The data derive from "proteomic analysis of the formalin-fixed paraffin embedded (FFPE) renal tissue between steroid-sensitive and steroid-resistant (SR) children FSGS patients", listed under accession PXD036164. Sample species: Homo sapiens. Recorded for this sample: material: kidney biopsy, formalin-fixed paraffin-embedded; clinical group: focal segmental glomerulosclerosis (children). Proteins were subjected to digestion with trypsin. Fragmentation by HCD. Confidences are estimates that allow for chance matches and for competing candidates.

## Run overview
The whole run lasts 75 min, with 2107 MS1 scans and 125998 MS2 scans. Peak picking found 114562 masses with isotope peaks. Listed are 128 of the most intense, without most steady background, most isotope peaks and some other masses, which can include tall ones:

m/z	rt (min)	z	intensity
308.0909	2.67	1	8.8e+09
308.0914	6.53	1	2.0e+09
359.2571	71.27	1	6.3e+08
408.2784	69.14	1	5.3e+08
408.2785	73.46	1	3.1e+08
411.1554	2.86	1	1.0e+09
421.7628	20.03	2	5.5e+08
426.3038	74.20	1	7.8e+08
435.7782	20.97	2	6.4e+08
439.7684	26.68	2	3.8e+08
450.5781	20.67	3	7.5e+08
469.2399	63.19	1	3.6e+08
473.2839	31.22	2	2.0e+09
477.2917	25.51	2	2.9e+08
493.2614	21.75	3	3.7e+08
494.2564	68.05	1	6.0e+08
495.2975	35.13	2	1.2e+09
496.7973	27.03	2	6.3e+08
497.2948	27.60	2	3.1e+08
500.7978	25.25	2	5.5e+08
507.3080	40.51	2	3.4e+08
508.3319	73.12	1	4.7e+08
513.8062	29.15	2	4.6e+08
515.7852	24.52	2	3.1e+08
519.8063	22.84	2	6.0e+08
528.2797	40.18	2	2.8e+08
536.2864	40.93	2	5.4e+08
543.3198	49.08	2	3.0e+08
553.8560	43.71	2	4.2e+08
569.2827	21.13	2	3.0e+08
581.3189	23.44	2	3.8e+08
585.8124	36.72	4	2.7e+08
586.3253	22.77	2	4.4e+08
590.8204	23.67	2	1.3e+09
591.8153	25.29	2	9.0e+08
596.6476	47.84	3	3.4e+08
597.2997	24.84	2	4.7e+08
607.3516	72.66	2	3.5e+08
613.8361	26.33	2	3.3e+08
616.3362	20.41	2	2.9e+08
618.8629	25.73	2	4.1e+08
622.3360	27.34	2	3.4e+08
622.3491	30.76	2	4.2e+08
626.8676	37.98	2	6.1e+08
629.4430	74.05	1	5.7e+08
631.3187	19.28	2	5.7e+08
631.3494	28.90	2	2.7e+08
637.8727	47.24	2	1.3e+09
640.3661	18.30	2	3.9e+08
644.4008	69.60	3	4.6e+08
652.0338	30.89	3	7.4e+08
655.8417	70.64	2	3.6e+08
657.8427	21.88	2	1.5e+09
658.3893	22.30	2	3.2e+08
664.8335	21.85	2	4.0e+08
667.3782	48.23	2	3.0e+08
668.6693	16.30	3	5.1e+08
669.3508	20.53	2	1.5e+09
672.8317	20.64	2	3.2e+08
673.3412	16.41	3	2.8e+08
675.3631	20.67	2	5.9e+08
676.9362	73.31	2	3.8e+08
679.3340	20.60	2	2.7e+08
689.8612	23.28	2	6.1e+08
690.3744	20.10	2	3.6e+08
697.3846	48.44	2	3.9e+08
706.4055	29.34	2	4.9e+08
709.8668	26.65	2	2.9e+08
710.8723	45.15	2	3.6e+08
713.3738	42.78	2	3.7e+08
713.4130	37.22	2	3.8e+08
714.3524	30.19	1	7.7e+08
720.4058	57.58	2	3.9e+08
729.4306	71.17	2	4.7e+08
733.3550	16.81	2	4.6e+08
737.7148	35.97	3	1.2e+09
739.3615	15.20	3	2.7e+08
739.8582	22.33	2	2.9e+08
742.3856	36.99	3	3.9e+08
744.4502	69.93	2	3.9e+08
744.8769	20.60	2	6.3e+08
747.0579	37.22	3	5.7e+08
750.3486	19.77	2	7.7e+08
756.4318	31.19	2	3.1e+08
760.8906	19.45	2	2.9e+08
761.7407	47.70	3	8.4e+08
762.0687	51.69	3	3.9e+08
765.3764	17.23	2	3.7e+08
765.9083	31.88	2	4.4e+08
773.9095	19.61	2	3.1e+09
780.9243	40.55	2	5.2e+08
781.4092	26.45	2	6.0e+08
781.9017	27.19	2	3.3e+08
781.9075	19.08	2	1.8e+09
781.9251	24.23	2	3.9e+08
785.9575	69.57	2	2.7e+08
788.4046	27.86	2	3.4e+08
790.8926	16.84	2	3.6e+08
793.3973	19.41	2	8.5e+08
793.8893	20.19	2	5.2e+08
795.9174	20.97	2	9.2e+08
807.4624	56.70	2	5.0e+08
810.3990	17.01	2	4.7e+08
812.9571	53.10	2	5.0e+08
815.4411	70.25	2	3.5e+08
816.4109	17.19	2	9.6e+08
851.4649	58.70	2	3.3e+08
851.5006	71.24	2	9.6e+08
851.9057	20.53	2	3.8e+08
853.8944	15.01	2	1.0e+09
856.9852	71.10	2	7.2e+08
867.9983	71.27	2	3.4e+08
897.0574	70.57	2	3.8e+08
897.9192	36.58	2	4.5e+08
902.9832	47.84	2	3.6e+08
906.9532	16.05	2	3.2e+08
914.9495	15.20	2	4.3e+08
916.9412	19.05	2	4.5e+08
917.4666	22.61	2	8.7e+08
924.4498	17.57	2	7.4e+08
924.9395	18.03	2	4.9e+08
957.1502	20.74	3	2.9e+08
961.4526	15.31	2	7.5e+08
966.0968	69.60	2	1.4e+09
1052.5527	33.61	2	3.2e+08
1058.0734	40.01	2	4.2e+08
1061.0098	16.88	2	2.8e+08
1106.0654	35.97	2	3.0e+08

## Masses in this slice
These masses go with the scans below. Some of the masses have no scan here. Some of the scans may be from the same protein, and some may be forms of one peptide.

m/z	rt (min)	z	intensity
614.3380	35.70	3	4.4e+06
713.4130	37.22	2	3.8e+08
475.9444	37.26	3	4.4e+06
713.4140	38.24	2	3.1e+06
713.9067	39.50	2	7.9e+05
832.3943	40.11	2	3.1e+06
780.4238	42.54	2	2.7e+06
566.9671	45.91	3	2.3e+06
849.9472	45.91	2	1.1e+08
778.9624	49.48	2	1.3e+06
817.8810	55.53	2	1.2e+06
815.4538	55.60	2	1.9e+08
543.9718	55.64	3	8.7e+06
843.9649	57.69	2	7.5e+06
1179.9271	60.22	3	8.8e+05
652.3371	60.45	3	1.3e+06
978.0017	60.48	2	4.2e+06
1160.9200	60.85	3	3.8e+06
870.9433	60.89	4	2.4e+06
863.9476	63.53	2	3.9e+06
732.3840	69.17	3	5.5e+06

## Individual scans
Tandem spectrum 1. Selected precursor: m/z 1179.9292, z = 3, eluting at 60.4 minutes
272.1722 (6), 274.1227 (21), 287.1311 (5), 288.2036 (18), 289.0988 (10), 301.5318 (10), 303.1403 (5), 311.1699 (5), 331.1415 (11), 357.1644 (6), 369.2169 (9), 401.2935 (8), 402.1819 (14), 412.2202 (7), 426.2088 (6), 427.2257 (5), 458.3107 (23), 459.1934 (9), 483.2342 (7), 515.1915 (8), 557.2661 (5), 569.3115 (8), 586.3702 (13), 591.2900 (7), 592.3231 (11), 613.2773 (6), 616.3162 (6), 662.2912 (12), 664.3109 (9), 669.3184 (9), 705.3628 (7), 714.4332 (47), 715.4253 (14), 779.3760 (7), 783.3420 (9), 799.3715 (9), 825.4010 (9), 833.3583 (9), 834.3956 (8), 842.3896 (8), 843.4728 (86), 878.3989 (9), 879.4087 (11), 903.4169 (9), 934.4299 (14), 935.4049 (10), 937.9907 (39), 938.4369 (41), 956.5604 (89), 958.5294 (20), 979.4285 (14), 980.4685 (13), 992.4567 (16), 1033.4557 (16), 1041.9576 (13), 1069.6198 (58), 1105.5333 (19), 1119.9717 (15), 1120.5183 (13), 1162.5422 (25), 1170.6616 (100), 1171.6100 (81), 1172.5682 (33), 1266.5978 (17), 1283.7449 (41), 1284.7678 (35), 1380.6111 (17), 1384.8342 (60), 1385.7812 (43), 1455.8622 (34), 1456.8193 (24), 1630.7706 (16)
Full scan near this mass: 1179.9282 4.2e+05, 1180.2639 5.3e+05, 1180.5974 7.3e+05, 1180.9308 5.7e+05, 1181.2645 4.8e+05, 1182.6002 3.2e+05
Proposed sequence: LC[+57.0215]QPEGIH[+57.0215]IC[+57.0215]DGTEAENTATLTLLEQQGLIR
How sure: 60%
Alternatives: LC[+57.0215]QPE[+57.0215]GIHIC[+57.0215]DGTEAENTATLTLLEQQGLIR, 10%
The site of the modification is ambiguous.
Source protein: Phosphoenolpyruvate carboxykinase [GTP], mitochondrial (PCK2, Q16822), if the peptide is right
Assignments under the best match:
ion	m/z
b2	274.1227
y2	288.2036
internal C[+57.0215]Q	289.0988
y3	401.2935
b3	402.1819
y4	458.3107
internal C[+57.0215]QPE	515.1915
y5	586.3702
internal PEGIH[+57.0215]	591.2900
y6	714.4332
y7	843.4728
y8	956.5604
b8	992.4567
b18²⁺	1041.9576
y9	1069.6198
b9	1105.5333
y10	1170.6616
y11	1283.7449
b11	1380.6111
y12	1384.8342
y13	1455.8622

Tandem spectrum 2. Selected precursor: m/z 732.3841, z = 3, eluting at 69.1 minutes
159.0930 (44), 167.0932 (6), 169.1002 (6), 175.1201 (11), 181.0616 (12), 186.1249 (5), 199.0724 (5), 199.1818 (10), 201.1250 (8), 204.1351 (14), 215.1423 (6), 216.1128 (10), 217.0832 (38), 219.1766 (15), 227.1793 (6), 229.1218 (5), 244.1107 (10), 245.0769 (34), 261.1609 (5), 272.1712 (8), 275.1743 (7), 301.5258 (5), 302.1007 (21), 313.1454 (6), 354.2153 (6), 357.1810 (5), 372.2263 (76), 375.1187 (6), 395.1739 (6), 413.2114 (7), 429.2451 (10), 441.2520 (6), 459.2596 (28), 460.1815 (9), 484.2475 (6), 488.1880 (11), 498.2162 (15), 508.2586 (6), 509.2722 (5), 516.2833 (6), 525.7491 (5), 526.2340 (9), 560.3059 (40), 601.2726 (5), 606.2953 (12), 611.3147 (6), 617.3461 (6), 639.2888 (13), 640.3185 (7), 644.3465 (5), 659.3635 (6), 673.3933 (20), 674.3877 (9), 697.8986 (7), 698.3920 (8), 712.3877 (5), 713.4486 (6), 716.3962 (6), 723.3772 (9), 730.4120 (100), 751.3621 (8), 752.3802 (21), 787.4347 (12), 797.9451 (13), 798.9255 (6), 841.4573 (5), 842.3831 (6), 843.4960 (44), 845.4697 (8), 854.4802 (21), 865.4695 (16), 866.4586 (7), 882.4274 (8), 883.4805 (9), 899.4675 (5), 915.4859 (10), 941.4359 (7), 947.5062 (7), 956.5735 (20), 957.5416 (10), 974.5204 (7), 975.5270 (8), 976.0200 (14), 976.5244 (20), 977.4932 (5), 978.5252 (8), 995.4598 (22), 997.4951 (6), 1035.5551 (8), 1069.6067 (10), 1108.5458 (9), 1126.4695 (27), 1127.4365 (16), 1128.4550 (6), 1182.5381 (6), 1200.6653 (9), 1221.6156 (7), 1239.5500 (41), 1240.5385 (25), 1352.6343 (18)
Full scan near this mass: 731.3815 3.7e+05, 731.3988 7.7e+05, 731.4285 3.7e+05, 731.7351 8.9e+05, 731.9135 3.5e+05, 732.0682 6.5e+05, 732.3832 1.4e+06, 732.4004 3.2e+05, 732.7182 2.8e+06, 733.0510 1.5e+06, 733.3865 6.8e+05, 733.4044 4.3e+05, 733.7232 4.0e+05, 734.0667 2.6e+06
Proposed sequence: DEGWLAEH[+57.0215]MLILGITSPAGK
How sure: 70%
Source protein: Phosphoenolpyruvate carboxykinase [GTP], mitochondrial (PCK2, Q16822), if the peptide is right
Assignments:
ion	m/z
W immonium	159.0930
y2-H2O	186.1249
y2	204.1351
internal GW-CO	216.1128
a2	217.0832
internal GW	244.1107
b2	245.0769
y3	275.1743
b3	302.1007
y4-H2O	354.2153
internal TSPA	357.1810
y4	372.2263
y5-H2O	441.2520
y5	459.2596
b8²⁺	498.2162
y6	560.3059
b5	601.2726
y7	673.3933
y13²⁺	697.8986
y8	730.4120
y15²⁺	797.9451
y9	843.4960
y16-H2O²⁺	845.4697
y16²⁺	854.4802
y17²⁺	947.5062
y10	956.5735
y18²⁺	976.0200
y18²⁺ iso1	976.5244
b9	1126.4695
b10	1239.5500
b11	1352.6343

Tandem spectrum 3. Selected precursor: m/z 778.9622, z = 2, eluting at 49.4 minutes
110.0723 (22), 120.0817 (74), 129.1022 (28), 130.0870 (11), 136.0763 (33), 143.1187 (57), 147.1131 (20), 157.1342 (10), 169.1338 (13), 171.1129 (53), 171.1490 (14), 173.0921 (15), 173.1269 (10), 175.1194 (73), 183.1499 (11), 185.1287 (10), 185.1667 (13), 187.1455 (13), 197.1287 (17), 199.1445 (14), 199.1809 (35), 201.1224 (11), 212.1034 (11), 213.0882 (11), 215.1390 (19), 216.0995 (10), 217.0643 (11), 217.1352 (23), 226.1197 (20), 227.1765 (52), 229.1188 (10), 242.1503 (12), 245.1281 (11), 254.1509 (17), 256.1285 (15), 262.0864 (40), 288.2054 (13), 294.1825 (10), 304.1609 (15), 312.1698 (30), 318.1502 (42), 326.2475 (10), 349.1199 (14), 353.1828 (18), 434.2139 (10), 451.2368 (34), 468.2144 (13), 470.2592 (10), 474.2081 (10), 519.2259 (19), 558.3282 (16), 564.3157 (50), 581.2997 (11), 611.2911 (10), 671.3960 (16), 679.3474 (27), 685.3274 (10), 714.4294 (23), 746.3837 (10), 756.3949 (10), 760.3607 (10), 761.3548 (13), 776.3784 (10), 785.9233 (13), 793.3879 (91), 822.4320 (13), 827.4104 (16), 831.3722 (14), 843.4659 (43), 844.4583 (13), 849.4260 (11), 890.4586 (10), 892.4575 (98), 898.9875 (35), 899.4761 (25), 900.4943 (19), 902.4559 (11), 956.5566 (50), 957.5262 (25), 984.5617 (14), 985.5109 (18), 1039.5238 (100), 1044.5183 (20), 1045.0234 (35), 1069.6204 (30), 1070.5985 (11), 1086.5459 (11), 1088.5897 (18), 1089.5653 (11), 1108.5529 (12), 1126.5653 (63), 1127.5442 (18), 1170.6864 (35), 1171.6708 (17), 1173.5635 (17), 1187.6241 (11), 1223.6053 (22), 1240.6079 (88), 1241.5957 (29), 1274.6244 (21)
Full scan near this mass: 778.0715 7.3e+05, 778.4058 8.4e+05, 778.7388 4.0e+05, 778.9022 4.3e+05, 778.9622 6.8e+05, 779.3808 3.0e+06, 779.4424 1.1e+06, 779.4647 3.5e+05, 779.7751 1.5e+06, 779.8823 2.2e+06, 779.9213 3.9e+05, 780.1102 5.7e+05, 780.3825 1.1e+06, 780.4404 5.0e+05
Proposed sequence: TATLTLLEQQGLIR
How sure: 90%
Source protein: Phosphoenolpyruvate carboxykinase [GTP], mitochondrial (PCK2, Q16822)
Assignments:
ion	m/z
b2	173.0921
y1	175.1194
b3-H2O	256.1285
y2	288.2054
b5-H2O	470.2592
b7	714.4294
b8	843.4659
y8	956.5566
y9	1069.6204
y10	1170.6864

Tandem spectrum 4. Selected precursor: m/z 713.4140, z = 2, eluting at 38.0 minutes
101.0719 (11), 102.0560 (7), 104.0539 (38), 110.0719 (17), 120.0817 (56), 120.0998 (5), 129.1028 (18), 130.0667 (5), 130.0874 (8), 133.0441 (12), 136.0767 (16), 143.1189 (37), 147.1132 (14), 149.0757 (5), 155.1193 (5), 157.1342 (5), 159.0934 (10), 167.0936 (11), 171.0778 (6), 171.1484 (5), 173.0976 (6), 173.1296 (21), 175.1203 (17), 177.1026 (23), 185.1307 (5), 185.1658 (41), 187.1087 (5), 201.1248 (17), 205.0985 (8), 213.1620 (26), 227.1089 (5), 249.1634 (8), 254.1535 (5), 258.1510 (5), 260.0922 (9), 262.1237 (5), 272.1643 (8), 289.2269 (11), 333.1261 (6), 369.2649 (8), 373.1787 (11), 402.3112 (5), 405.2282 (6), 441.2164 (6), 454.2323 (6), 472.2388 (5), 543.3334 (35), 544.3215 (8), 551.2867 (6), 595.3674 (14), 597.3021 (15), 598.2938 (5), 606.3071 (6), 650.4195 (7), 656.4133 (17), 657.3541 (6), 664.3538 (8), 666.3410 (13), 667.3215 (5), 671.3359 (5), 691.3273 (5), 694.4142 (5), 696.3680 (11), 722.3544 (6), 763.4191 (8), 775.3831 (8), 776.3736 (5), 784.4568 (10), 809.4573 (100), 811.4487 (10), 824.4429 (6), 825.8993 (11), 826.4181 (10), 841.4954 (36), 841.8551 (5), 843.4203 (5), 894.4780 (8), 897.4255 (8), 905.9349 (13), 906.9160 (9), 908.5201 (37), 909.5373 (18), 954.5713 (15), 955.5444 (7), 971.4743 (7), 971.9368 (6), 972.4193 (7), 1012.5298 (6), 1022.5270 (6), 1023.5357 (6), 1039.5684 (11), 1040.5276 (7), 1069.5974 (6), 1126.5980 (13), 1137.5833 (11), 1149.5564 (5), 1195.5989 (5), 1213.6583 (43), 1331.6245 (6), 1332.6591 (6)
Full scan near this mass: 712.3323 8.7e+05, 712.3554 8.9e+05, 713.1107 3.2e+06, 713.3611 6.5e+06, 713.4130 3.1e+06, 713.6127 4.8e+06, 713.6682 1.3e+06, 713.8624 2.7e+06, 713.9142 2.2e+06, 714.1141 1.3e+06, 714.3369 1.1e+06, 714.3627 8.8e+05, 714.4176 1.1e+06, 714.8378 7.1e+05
Proposed sequence: VLSGDLGQLPTGIR
How sure: 99%
Source protein: Phosphoenolpyruvate carboxykinase [GTP], mitochondrial (PCK2, Q16822)
Assignments:
ion	m/z
Q immonium	101.0719
y1	175.1203
a2	185.1658
b2	213.1620
internal TGI-H2O	254.1535
internal TGI	272.1643
b5-H2O	454.2323
b5	472.2388
y5	543.3334
y6	656.4133
y7	784.4568
y8	841.4954
y9	954.5713
y10	1069.5974
y12	1213.6583

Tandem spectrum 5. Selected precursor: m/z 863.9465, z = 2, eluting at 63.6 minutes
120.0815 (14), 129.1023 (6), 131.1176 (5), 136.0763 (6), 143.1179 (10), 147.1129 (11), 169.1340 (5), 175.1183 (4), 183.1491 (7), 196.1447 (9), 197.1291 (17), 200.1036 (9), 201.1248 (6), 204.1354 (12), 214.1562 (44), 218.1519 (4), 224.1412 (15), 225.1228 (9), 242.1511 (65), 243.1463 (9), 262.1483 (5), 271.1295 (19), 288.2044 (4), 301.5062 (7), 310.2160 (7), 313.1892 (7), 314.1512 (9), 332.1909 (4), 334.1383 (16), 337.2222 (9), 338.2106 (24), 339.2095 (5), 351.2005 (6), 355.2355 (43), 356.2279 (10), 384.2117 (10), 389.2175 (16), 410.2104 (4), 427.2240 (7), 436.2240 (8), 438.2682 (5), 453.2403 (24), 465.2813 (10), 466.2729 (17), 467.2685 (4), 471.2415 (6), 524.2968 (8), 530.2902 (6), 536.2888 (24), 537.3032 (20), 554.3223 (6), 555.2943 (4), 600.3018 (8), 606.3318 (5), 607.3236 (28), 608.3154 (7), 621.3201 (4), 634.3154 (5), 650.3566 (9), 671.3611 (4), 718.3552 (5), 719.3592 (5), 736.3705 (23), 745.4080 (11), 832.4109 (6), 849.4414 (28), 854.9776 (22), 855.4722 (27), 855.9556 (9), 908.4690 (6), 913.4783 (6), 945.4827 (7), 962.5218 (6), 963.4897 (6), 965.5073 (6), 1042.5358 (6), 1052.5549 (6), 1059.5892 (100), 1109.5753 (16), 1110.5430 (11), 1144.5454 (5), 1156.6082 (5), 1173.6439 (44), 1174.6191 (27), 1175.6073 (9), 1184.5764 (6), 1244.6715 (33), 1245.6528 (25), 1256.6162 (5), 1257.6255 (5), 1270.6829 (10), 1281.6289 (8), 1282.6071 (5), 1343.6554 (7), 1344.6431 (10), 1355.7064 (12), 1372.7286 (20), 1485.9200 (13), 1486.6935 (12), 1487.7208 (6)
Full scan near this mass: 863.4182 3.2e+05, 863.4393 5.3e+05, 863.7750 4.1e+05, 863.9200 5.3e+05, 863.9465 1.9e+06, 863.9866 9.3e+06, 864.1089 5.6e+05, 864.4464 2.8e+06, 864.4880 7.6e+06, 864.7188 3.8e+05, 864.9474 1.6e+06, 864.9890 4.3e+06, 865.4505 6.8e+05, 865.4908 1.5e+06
Proposed sequence: [+27.9949]-EIISFGSGYGGNSLLGK
How sure: 40%
Source protein: Phosphoenolpyruvate carboxykinase [GTP], mitochondrial (PCK2, Q16822) (or a close relative), if the peptide is right
Assignments:
ion	m/z
F immonium	120.0815
y1-H2O	129.1023
Y immonium	136.0763
y1	147.1129
y2	204.1354
b2	271.1295
b3	384.2117
b4-H2O	453.2403
b4	471.2415
b5-H2O	600.3018
y7-NH3	671.3611
y8	745.4080
y9	908.4690
y10	965.5073
y11	1052.5549
y12	1109.5753
y13	1256.6162
y13 iso1	1257.6255
y14	1343.6554

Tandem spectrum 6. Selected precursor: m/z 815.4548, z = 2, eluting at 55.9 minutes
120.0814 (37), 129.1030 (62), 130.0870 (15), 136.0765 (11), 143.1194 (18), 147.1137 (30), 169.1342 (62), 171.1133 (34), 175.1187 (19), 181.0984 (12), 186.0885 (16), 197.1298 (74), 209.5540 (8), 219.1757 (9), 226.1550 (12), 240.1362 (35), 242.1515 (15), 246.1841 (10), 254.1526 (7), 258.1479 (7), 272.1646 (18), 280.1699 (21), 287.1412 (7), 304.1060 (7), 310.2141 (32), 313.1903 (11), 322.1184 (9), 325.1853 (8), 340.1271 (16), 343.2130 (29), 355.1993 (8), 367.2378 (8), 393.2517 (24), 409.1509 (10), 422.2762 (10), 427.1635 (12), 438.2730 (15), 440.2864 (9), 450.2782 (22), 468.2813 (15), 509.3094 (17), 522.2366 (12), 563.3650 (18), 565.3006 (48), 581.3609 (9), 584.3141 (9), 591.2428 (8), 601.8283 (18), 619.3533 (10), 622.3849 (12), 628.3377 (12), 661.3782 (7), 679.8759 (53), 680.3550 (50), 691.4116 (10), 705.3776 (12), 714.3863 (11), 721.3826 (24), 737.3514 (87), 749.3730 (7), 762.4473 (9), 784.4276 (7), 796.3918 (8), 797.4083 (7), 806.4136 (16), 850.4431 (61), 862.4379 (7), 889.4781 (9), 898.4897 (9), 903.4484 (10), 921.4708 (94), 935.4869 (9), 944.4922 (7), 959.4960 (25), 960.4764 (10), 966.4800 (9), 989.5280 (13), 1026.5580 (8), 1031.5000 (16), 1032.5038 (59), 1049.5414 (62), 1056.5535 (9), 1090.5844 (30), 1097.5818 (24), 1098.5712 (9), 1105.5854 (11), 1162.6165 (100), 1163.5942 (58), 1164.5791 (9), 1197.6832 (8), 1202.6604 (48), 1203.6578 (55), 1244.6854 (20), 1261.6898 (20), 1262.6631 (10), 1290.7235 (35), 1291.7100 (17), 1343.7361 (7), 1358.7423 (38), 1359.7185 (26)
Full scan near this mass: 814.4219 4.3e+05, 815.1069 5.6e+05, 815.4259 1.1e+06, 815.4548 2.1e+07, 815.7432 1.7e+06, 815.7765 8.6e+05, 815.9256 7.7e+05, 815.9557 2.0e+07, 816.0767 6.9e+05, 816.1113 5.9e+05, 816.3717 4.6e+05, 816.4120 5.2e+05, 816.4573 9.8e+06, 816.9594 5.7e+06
Proposed sequence: LGTPVLQALGDGDFVK
How sure: 99%
Source protein: Phosphoenolpyruvate carboxykinase [GTP], mitochondrial (PCK2, Q16822)
Assignments:
ion	m/z
F immonium	120.0814
y1-H2O	129.1030
y1-NH3	130.0870
a2	143.1194
y1	147.1137
internal PV-CO	169.1342
b2	171.1133
internal PV	197.1298
internal LQ	242.1515
y2	246.1841
b3-H2O	254.1526
b3	272.1646
internal PVL	310.2141
internal LQA	313.1903
internal GTPV	355.1993
y3	393.2517
internal PVLQ	438.2730
a5	440.2864
b5-H2O	450.2782
b5	468.2813
internal PVLQA	509.3094
b6-H2O	563.3650
y5	565.3006
b6	581.3609
y13²⁺	679.8759
b7-H2O	691.4116
y14-H2O²⁺	721.3826
y7	737.3514
b8-H2O	762.4473
y8	850.4431
y9-H2O	903.4484
y9	921.4708
y10-NH3	1032.5038
y10	1049.5414
b12-NH3	1105.5854
y11	1162.6165
y12	1261.6898
y13	1358.7423

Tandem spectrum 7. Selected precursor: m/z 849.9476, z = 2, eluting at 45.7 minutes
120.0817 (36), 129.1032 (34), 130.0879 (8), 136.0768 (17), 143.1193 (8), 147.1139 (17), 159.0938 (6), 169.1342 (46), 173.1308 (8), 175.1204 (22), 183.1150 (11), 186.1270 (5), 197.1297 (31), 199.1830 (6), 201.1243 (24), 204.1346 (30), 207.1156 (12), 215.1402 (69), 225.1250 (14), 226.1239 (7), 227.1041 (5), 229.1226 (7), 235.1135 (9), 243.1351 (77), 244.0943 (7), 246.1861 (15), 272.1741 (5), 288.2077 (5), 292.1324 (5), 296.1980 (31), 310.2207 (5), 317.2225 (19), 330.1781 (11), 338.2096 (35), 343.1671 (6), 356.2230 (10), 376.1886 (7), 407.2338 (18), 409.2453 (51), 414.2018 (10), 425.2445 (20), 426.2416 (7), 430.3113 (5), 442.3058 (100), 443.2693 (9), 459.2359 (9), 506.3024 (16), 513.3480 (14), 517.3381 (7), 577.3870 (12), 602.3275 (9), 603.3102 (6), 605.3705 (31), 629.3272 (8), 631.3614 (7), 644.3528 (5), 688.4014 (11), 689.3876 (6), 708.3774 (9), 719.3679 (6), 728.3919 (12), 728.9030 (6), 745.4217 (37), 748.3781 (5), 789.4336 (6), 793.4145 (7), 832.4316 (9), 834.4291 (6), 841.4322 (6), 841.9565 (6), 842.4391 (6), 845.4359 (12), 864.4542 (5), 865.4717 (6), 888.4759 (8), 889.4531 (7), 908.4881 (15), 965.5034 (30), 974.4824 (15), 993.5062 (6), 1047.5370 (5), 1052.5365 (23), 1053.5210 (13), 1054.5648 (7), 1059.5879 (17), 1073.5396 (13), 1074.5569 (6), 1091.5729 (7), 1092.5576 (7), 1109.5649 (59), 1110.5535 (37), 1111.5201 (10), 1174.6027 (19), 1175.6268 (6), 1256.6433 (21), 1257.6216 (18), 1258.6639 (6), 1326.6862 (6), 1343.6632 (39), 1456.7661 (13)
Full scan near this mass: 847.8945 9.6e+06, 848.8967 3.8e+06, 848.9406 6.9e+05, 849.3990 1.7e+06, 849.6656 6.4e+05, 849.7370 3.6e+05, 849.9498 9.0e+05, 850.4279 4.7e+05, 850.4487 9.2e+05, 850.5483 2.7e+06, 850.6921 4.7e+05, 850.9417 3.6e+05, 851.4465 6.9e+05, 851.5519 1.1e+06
Proposed sequence: EIISFGSGYGGNSLLGK
How sure: 99%
Source protein: Phosphoenolpyruvate carboxykinase [GTP], mitochondrial (PCK2, Q16822) (or a close relative)
Assignments:
ion	m/z
F immonium	120.0817
y1-H2O	129.1032
y1-NH3	130.0879
Y immonium	136.0768
y1	147.1139
y2	204.1346
a2	215.1402
b2-H2O	225.1250
b2	243.1351
internal SFG	292.1324
y3	317.2225
b3-H2O	338.2096
b3	356.2230
b4-H2O	425.2445
y5	517.3381
b6-H2O	629.3272
y7	688.4014
y8-NH3	728.3919
y8	745.4217
precursor-NH3²⁺	841.4322
y9	908.4881
y10	965.5034
y11	1052.5365
y12	1109.5649
y13	1256.6433
y14	1343.6632
y15	1456.7661

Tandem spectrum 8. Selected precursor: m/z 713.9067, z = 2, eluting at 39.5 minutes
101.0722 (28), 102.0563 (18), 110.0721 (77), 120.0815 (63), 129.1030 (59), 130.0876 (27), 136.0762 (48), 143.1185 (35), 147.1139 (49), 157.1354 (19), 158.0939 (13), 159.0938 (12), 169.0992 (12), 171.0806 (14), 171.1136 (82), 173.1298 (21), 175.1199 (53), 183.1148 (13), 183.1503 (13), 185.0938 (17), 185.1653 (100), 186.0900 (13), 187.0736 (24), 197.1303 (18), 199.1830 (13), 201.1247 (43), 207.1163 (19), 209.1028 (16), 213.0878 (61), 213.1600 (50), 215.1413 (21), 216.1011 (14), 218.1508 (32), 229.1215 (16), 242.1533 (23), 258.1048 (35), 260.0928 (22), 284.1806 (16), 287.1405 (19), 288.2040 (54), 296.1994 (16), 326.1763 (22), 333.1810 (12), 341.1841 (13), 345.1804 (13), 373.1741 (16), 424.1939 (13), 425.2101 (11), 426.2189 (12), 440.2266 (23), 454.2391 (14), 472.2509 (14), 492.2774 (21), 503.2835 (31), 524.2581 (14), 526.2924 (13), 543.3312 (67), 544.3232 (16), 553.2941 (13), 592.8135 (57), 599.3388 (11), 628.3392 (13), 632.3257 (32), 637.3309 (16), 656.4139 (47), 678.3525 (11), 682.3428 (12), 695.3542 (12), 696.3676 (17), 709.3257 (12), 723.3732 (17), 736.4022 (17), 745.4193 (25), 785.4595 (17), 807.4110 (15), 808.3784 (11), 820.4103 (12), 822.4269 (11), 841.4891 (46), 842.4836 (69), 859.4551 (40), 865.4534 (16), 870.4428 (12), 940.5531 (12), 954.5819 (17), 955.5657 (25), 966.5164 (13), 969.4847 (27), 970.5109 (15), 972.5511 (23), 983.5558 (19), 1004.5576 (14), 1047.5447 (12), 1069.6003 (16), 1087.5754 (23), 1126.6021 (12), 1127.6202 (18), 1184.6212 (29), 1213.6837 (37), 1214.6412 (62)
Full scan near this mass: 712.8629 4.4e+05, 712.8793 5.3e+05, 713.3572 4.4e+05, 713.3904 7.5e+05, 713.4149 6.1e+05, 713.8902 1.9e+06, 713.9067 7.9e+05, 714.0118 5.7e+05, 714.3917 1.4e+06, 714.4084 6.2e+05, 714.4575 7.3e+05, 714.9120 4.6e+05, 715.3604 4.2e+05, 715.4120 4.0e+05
Compared with scan 4, this peptide measures about 0.99 Da heavier. Recurring here: scan 4's b2, b5, y1, y5 and y6. Shifted by that mass: scan 4's y7 to 785.4595, y8 to 842.4836, y9 to 955.5657, y12 to 1214.6412.
Proposed sequence: VLSGDLGQ[+0.9840]LPTGIR
How sure: 99%
Source protein: Phosphoenolpyruvate carboxykinase [GTP], mitochondrial (PCK2, Q16822)
Assignments:
ion	m/z
y1-NH3	158.0939
y1	175.1199
a2	185.1653
b2	213.1600
y2	288.2040
internal LSGD	373.1741
b5-H2O	454.2391
b5	472.2509
y5-NH3	526.2924
y5	543.3312
y6	656.4139
y7	785.4595
y8	842.4836
y9	955.5657
y11	1127.6202
y12	1214.6412

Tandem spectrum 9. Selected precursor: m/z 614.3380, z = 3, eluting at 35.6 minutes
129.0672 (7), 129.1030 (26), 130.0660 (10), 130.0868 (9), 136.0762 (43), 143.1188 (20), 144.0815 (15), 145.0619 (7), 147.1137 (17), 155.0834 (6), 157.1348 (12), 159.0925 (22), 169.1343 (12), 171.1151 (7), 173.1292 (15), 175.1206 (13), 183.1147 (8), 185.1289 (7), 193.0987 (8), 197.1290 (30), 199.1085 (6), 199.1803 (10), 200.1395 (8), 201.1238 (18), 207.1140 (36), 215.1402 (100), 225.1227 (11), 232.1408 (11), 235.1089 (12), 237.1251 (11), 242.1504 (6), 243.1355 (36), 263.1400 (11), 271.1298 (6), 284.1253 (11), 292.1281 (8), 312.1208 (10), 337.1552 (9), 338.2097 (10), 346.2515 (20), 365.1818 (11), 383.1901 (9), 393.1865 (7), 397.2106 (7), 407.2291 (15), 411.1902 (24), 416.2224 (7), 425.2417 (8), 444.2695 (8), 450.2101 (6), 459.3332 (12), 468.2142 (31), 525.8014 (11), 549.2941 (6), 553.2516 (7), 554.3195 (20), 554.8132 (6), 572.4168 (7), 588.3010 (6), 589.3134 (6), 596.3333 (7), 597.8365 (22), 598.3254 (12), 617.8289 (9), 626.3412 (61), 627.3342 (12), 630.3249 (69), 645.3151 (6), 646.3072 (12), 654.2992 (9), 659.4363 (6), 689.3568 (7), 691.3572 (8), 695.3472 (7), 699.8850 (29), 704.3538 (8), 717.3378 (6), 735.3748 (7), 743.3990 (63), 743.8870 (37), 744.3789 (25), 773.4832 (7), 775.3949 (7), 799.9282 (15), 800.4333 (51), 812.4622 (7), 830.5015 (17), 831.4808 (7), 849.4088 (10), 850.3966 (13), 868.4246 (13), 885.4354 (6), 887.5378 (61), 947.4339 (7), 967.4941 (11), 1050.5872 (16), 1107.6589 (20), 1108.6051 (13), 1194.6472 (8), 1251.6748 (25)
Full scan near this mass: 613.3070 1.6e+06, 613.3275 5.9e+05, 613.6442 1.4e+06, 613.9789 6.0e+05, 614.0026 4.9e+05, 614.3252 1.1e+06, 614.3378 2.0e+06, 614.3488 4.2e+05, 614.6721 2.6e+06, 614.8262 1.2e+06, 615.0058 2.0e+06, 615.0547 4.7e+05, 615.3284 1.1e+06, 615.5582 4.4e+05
Against scan 7, the neutral mass is about 142.11 Da heavier. Recurring here: scan 7's b2 and y1. Moved by the same mass: that scan's y2 to 346.2515 (y3 here), y3 to 459.3332 (y4 here), y5 to 659.4363 (y6 here), y7 to 830.5015 (y8 here), y8 to 887.5378 (y9 here).
Proposed sequence: EIISFGSGYGGNSLLGK[+14.0157]K
How sure: 90%
Source protein: Phosphoenolpyruvate carboxykinase [GTP], mitochondrial (PCK2, Q16822) (or a close relative)
Assignments:
ion	m/z
y1-H2O	129.1030
y1-NH3	130.0868
Y immonium	136.0762
internal LG-CO	143.1188
internal GS	145.0619
y1	147.1137
internal LG	171.1151
internal IS-CO	173.1292
internal IS-H2O	183.1147
internal GK[+14.0157]	200.1395
internal IS	201.1238
internal SF-CO	207.1140
a2	215.1402
b2-H2O	225.1227
internal SF	235.1089
b2	243.1355
internal SFG	292.1281
b3-H2O	338.2097
y3	346.2515
b4-H2O	425.2417
y9²⁺	444.2695
y4	459.3332
y10²⁺	525.8014
y11²⁺	554.3195
y5	572.4168
y12-NH3²⁺	589.3134
y12²⁺	597.8365
y13-NH3²⁺	617.8289
y13²⁺	626.3412
y6	659.4363
y14-NH3²⁺	691.3572
y14²⁺	699.8850
y15²⁺	743.3990
y7	773.4832
y16²⁺	799.9282
y8	830.5015
y9	887.5378
y10	1050.5872
y12	1194.6472
y13	1251.6748

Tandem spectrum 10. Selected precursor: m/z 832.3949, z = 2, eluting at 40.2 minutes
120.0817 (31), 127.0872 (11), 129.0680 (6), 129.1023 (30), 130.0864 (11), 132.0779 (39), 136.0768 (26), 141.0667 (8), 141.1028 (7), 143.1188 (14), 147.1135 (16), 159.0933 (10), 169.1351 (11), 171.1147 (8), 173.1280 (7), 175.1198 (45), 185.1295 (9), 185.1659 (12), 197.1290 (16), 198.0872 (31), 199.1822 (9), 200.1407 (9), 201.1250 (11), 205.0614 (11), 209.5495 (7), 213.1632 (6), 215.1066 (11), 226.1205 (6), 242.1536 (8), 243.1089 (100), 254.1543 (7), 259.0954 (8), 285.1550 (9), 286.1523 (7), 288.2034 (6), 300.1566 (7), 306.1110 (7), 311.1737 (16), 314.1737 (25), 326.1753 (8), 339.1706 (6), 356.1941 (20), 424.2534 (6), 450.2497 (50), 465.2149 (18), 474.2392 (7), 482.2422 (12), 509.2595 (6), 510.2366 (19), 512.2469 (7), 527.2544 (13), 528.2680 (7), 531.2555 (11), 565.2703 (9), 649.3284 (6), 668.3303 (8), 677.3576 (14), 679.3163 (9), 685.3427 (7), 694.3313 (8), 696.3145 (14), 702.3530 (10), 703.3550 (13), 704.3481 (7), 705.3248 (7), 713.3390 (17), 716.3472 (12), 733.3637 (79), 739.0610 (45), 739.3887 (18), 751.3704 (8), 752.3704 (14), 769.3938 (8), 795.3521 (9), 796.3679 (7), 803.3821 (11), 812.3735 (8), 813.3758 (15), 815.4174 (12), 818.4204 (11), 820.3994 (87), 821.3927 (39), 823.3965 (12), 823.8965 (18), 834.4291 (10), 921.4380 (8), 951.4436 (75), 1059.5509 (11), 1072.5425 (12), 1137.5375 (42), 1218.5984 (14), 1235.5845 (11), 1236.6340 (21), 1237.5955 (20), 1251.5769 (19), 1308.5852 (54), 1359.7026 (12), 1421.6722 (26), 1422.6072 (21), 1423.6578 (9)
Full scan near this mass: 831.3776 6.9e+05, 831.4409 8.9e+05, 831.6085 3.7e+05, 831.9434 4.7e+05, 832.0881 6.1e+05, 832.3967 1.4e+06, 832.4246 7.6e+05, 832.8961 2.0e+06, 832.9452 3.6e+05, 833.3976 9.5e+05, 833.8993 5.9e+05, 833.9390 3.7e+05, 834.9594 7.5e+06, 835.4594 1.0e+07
Proposed sequence: [+57.0215]-GQLGNWMSPADFQR
How sure: 65%
Source protein: Phosphoenolpyruvate carboxykinase [GTP], mitochondrial (PCK2, Q16822), if the peptide is right
Assignments:
ion	m/z
F immonium	120.0817
internal LG-CO	143.1188
W immonium	159.0933
internal LG	171.1147
y1	175.1198
b2	243.1089
internal LGN	285.1550
y2-NH3	286.1523
b3-NH3	339.1706
b3	356.1941
y3	450.2497
b5-NH3	510.2366
b5	527.2544
y4	565.2703
a6	685.3427
b6-NH3	696.3145
b6	713.3390
y6-NH3	716.3472
y6	733.3637
y7-NH3	803.3821
y7	820.3994
precursor-H2O²⁺	823.3965
precursor-H2O²⁺ iso1	823.8965
y8	951.4436
y10	1251.5769
y11	1308.5852
y12	1421.6722

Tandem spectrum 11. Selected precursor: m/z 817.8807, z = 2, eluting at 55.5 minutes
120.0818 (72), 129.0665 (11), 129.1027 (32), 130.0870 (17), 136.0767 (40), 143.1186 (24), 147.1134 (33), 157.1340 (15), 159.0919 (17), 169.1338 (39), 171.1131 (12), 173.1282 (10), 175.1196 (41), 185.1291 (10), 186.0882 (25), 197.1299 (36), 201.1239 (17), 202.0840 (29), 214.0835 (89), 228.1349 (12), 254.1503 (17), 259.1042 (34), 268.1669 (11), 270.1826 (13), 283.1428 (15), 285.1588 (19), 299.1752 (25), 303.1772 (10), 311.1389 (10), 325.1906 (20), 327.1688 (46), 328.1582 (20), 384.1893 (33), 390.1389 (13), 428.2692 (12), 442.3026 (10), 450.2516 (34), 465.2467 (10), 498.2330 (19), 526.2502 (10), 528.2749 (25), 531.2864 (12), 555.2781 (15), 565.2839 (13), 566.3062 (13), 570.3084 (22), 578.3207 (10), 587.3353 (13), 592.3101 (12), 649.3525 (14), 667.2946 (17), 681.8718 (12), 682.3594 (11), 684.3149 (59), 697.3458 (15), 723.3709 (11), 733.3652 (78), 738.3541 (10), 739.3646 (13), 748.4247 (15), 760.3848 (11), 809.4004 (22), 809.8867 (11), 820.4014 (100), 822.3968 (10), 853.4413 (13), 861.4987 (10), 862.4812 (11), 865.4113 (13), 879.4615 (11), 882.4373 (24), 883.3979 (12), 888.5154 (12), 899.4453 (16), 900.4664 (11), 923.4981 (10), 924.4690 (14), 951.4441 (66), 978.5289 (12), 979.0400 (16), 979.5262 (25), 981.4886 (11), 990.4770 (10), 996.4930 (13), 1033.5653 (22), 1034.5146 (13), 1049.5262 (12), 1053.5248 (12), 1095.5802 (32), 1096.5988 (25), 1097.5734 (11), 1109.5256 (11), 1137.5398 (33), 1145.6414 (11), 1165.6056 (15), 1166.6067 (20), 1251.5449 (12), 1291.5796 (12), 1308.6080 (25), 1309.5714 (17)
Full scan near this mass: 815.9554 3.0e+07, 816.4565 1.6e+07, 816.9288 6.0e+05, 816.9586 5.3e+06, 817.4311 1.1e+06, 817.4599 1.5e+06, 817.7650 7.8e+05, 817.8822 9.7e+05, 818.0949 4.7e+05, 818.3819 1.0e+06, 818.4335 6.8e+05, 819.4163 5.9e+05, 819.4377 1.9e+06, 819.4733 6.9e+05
Proposed sequence: [+27.9949]-GQLGNWMSPADFQR
How sure: 90%
Source protein: Phosphoenolpyruvate carboxykinase [GTP], mitochondrial (PCK2, Q16822)
Assignments:
ion	m/z
F immonium	120.0818
W immonium	159.0919
y1	175.1196
a2	186.0882
b2	214.0835
internal LGN	285.1588
a3	299.1752
y2	303.1772
b3	327.1688
b4	384.1893
y3	450.2516
b5	498.2330
y4	565.2839
b6-NH3	667.2946
b6	684.3149
y6	733.3652
y7	820.4014
y8	951.4441

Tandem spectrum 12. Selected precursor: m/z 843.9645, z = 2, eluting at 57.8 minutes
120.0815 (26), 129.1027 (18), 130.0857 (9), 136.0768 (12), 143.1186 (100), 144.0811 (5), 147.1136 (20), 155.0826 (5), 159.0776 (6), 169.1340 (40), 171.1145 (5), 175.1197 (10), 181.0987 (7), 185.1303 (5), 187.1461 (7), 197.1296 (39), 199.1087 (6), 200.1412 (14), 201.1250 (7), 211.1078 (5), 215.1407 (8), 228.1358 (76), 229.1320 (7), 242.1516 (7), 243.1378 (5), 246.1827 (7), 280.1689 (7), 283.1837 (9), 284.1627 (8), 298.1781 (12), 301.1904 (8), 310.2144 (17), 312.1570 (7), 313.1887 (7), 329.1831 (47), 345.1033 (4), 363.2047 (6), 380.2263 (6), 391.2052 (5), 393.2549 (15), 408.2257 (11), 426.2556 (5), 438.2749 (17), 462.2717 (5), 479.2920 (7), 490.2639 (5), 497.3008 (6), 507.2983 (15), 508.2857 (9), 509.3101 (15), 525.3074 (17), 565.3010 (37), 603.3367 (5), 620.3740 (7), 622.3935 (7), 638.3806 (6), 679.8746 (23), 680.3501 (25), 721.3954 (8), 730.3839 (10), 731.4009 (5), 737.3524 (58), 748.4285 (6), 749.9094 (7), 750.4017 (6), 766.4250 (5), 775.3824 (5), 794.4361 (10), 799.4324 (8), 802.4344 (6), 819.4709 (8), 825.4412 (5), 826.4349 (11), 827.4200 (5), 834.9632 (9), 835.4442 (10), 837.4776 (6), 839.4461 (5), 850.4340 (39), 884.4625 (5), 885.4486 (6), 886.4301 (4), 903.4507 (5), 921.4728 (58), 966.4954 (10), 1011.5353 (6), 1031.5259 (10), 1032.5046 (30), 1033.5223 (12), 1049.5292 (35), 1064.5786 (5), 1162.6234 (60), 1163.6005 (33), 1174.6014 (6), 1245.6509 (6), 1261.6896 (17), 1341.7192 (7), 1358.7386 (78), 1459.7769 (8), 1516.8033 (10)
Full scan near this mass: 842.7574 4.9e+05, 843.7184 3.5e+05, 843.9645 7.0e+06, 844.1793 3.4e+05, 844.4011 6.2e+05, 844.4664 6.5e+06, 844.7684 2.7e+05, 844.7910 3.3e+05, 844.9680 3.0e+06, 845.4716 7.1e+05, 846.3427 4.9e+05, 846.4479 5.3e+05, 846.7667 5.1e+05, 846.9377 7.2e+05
Compared with scan 6, the neutral mass is about 57.02 Da heavier. The peaks in common include that scan's y7, y8, y9, y10, y11, y12, y13 and y13²⁺. Moved by the same mass: scan 6's b2 to 228.1358, b3 to 329.1831, b5 to 525.3074, b6 to 638.3806.
Proposed sequence: [+57.0215]-LGTPVLQALGDGDFVK
How sure: 75%
Source protein: Phosphoenolpyruvate carboxykinase [GTP], mitochondrial (PCK2, Q16822), if the peptide is right
Assignments:
ion	m/z
F immonium	120.0815
y1-H2O	129.1027
y1-NH3	130.0857
a1	143.1186
y1	147.1136
internal GT	159.0776
internal PV-CO	169.1340
b1	171.1145
internal TP-H2O	181.0987
internal AL	185.1303
internal PV	197.1296
internal TP	199.1087
a2	200.1412
b2	228.1358
internal LQ	242.1516
y2	246.1827
internal TPV-H2O	280.1689
internal TPV	298.1781
a3	301.1904
internal PVL	310.2144
internal LQA	313.1887
b3	329.1831
internal GDGD	345.1033
y3	393.2549
b4-H2O	408.2257
internal PVLQ	438.2749
y4-H2O	490.2639
b5-H2O	507.2983
y4	508.2857
internal PVLQA	509.3101
b5	525.3074
y5	565.3010
b6-H2O	620.3740
internal PVLQAL	622.3935
b6	638.3806
y13²⁺	679.8746
y14-H2O²⁺	721.3954
y7	737.3524
b7-H2O	748.4285
y15-H2O²⁺	749.9094
y15-NH3²⁺	750.4017
b8-H2O	819.4709
precursor-H2O²⁺	834.9632
precursor-NH3²⁺	835.4442
b8	837.4776
y8	850.4340
y9-H2O	903.4507
y9	921.4728
y10-H2O	1031.5259
y10-NH3	1032.5046
y10	1049.5292
y11	1162.6234
y12	1261.6896
y13-NH3	1341.7192
y13	1358.7386
y14	1459.7769
y15	1516.8033

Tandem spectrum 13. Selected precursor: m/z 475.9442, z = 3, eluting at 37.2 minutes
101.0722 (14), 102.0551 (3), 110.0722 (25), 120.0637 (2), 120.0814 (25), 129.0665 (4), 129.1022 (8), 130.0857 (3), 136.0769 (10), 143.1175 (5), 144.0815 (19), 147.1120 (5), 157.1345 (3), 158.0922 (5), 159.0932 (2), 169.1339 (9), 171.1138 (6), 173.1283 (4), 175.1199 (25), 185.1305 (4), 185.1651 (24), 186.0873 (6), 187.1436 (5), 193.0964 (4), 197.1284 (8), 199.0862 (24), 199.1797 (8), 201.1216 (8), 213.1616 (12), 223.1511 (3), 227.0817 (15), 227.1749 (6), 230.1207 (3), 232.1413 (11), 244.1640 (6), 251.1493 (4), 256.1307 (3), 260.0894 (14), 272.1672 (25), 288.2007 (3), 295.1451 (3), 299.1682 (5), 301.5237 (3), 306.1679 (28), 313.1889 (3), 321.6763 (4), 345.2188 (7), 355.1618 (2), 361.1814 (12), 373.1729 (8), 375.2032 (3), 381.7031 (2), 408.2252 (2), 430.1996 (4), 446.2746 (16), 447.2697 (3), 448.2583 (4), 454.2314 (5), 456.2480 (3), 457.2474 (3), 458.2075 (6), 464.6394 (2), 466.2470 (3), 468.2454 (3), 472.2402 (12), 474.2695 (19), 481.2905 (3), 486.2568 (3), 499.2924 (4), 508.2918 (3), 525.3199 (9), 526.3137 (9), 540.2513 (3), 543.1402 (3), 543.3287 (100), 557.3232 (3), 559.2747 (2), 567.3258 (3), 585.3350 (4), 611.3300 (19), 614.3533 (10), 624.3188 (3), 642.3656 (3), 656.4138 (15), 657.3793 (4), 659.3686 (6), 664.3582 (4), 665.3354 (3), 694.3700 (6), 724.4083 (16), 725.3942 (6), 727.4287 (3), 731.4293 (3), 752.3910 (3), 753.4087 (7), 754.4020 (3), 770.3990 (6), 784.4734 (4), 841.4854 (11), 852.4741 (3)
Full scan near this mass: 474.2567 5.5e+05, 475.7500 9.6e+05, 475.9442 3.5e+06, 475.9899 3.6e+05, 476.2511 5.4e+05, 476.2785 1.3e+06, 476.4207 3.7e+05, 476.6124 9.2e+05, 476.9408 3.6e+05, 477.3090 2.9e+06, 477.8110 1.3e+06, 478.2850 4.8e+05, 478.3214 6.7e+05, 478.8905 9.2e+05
The same neutral mass as scan 4, in a different charge state. The peaks in common include that scan's b2, b5, y1, y5, y6, y7 and y8.
Proposed sequence: VLSGDLGQLPTGIR
How sure: 99%
Source protein: Phosphoenolpyruvate carboxykinase [GTP], mitochondrial (PCK2, Q16822)
Assignments:
ion	m/z
Q immonium	101.0722
y1-NH3	158.0922
y1	175.1199
a2	185.1651
b2	213.1616
internal PTG	256.1307
internal SGD	260.0894
y5²⁺	272.1672
y2	288.2007
y3	345.2188
internal LSGD	373.1729
y4	446.2746
b5-H2O	454.2314
b5	472.2402
y5-H2O	525.3199
y5	543.3287
b6-H2O	567.3258
b6	585.3350
y6	656.4138
b8-H2O	752.3910
b8	770.3990
y7	784.4734
y8	841.4854

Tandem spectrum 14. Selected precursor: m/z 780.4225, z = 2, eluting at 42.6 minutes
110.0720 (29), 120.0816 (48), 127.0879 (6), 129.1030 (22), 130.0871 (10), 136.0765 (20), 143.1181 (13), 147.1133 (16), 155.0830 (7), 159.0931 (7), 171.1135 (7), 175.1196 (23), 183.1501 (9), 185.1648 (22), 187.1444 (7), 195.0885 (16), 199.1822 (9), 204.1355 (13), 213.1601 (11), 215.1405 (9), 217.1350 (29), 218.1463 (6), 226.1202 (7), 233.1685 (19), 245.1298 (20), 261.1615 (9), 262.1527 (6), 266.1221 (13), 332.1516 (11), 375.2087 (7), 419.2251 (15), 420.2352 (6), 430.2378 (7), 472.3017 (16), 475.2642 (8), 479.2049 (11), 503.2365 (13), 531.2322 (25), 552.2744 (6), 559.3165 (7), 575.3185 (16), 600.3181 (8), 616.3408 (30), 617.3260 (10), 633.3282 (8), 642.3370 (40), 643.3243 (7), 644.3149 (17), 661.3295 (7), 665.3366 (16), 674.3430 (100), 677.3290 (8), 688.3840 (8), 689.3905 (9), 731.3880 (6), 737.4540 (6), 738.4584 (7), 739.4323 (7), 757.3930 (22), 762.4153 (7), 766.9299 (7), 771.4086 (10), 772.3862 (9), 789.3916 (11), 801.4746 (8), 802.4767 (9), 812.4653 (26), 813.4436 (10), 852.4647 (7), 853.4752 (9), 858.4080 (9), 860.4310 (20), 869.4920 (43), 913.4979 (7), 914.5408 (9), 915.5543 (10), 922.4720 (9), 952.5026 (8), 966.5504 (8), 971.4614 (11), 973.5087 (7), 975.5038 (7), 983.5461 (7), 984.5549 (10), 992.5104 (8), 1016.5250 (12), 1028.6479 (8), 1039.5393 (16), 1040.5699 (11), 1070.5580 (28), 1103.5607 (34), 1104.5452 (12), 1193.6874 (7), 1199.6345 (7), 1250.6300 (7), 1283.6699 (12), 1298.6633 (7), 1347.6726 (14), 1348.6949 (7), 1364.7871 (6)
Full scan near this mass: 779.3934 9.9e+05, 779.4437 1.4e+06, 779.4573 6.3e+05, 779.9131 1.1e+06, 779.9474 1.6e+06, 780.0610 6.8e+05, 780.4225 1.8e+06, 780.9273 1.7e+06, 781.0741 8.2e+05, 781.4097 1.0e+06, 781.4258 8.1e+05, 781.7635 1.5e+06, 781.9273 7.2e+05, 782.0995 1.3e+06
Proposed sequence: VLPFSM[+15.9949]GPVGSPLSR
How sure: 99%
Source protein: Phosphoenolpyruvate carboxykinase [GTP], mitochondrial (PCK2, Q16822)
Assignments:
ion	m/z
F immonium	120.0816
y1	175.1196
a2	185.1648
b2	213.1601
y2	262.1527
y11²⁺	552.2744
y5	559.3165
y6	616.3408
y13-H2O²⁺	665.3366
y13²⁺	674.3430
precursor-H2O²⁺	771.4086
y8	812.4653
y9-NH3	852.4647
y9	869.4920
y10	1016.5250
y11	1103.5607
y12	1250.6300
b13	1298.6633
y13	1347.6726

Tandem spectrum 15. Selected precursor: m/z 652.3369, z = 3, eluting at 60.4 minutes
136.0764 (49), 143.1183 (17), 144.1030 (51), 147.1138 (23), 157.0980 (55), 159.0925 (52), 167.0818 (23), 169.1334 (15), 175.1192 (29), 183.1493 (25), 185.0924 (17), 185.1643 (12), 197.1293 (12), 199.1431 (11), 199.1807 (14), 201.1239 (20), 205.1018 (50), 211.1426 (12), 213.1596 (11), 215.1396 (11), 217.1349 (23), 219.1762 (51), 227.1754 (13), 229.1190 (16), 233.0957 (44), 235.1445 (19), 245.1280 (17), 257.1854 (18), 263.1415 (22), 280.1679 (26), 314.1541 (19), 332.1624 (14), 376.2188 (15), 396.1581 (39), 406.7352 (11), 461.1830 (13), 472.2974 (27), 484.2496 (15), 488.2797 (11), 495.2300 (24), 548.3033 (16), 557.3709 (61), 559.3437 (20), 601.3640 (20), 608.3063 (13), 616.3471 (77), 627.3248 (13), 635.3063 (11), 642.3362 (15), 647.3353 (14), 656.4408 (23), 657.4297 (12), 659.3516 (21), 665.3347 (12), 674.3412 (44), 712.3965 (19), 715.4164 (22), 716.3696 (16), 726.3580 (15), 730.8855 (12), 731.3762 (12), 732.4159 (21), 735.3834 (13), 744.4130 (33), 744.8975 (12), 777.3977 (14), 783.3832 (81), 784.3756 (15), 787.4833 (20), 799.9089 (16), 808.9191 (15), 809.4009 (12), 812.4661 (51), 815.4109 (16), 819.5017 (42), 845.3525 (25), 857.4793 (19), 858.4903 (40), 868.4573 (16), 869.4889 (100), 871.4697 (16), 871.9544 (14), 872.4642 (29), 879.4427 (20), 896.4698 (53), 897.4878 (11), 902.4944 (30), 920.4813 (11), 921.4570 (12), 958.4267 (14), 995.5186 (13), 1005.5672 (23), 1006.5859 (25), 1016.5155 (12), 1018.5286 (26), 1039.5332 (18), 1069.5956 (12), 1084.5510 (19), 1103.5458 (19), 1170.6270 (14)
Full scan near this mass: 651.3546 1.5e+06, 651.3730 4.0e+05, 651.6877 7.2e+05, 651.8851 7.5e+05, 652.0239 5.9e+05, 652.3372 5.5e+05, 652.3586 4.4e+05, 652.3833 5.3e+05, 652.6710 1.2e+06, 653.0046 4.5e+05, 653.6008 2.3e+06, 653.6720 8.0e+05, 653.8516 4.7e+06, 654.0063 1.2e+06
Compared with scan 14, the neutral mass is about 395.16 Da heavier. The peaks in common include that scan's y1, y6, y8, y9, y10, y11 and y13²⁺. Shifted by that mass: scan 14's b2 to 608.3063 (b5 here).
Proposed sequence: TMYVLPFSM[+15.9949]GPVGSPLSR
How sure: 99%
Source protein: Phosphoenolpyruvate carboxykinase [GTP], mitochondrial (PCK2, Q16822)
Assignments:
ion	m/z
Y immonium	136.0764
y1	175.1192
a2	205.1018
b2	233.0957
y2-NH3	245.1280
y5²⁺	280.1679
internal PFS	332.1624
b3	396.1581
y8²⁺	406.7352
b4	495.2300
b5	608.3063
y6	616.3471
y13-H2O²⁺	665.3347
y13²⁺	674.3412
y7	715.4164
y14²⁺	730.8855
y8	812.4661
y9	869.4889
b8-H2O	921.4570
y10	1016.5155
y11	1103.5458

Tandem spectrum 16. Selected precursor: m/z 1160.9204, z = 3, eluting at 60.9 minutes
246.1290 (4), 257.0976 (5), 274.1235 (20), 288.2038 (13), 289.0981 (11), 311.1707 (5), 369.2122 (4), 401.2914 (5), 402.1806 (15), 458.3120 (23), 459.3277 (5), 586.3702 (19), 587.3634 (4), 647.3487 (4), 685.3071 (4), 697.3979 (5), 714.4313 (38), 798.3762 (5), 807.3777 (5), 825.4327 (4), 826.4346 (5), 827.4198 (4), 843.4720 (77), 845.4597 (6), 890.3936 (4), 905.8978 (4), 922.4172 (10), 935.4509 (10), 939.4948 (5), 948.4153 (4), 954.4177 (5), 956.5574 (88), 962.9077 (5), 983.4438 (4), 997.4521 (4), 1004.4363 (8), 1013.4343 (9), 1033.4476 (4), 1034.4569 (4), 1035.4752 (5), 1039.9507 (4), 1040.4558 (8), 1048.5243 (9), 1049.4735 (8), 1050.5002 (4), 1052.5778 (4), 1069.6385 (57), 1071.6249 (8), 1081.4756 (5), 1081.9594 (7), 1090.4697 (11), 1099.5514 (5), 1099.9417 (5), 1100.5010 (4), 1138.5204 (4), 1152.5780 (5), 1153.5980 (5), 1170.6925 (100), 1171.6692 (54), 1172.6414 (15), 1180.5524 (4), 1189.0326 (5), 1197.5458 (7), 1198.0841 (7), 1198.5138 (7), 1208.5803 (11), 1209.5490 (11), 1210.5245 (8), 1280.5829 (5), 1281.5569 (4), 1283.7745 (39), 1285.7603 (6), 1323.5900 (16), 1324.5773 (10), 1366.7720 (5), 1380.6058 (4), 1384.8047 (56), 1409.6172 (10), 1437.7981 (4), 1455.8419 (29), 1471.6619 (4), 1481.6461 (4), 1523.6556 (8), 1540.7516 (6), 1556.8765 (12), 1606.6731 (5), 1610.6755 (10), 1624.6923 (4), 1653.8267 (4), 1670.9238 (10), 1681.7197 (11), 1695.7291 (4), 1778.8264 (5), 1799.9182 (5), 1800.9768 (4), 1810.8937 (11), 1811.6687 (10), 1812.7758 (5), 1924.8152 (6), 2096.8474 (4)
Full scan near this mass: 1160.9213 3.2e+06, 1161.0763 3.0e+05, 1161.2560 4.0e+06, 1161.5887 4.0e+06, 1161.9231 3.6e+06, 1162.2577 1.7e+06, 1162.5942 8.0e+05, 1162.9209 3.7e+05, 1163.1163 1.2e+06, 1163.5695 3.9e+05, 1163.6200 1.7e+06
Compared with scan 3, the neutral mass is about 1923.83 Da heavier. The peaks in common include scan 3's y2, y8, y9 and y10.
Proposed sequence: LC[+57.0215]QPEGIHIC[+57.0215]DGTEAENTATLTLLEQQGLIR
How sure: 99%
Source protein: Phosphoenolpyruvate carboxykinase [GTP], mitochondrial (PCK2, Q16822)
Assignments:
ion	m/z
a2	246.1290
b2	274.1235
y2	288.2038
internal C[+57.0215]Q	289.0981
y3	401.2914
b3	402.1806
y4	458.3120
y5	586.3702
internal PEGIHI	647.3487
b6	685.3071
y6-NH3	697.3979
y6	714.4313
b7	798.3762
y7-NH3	826.4346
y7	843.4720
b16²⁺	905.8978
b8	935.4509
y8	956.5574
b17²⁺	962.9077
b18-H2O²⁺	1004.4363
b18²⁺	1013.4343
b19-H2O²⁺	1039.9507
b19-NH3²⁺	1040.4558
b9	1048.5243
y9	1069.6385
b20-H2O²⁺	1090.4697
y10	1170.6925
b22-H2O²⁺	1197.5458
y22-NH3²⁺	1208.5803
y11	1283.7745
b11	1323.5900
b12	1380.6058
y12	1384.8047
y13	1455.8419
b13	1481.6461
y14	1556.8765
b14	1610.6755
b30²⁺	1653.8267
y15	1670.9238
b15	1681.7197
b17	1924.8152

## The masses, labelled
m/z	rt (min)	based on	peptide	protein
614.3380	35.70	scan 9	EIISFGSGYGGNSLLGK[+14.0157]K	PCK2 (or a close relative)
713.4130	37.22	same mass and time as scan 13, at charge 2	VLSGDLGQLPTGIR	PCK2
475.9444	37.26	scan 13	VLSGDLGQLPTGIR	PCK2
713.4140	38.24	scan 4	VLSGDLGQLPTGIR	PCK2
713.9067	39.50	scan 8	VLSGDLGQ[+0.9840]LPTGIR	PCK2
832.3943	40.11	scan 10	[+57.0215]-GQLGNWMSPADFQR (uncertain)	PCK2, if the peptide is right
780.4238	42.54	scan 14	VLPFSM[+15.9949]GPVGSPLSR	PCK2
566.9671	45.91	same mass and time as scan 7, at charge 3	EIISFGSGYGGNSLLGK	PCK2 (or a close relative)
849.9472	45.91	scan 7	EIISFGSGYGGNSLLGK	PCK2 (or a close relative)
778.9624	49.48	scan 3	TATLTLLEQQGLIR	PCK2
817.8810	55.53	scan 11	[+27.9949]-GQLGNWMSPADFQR	PCK2
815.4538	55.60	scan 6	LGTPVLQALGDGDFVK	PCK2
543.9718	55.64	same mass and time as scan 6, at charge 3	LGTPVLQALGDGDFVK	PCK2
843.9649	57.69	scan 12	[+57.0215]-LGTPVLQALGDGDFVK (uncertain)	PCK2, if the peptide is right
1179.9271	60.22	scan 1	LC[+57.0215]QPEGIH[+57.0215]IC[+57.0215]DGTEAENTATLTLLEQQGLIR (uncertain)	PCK2, if the peptide is right
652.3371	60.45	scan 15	TMYVLPFSM[+15.9949]GPVGSPLSR	PCK2
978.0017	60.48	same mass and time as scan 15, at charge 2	TMYVLPFSM[+15.9949]GPVGSPLSR	PCK2
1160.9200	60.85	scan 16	LC[+57.0215]QPEGIHIC[+57.0215]DGTEAENTATLTLLEQQGLIR	PCK2
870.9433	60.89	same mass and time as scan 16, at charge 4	LC[+57.0215]QPEGIHIC[+57.0215]DGTEAENTATLTLLEQQGLIR	PCK2
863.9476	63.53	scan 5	[+27.9949]-EIISFGSGYGGNSLLGK (only a guess)	PCK2 (or a close relative), if the peptide is right
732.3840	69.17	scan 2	DEGWLAEH[+57.0215]MLILGITSPAGK (uncertain)	PCK2, if the peptide is right

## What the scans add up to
- Scans 3, 4, 6, 7, 8, 9, 11, 13, 14, 15 and 16: 9 peptides of Phosphoenolpyruvate carboxykinase [GTP], mitochondrial (PCK2, Q16822). These scans cover residues 32-45, 54-84, 129-142, 156-173, 194-209 and 245-262 of its 640 residues. 2 of the peptides could also come from a close relative. Scans 1, 2, 5, 10 and 12 may belong here too.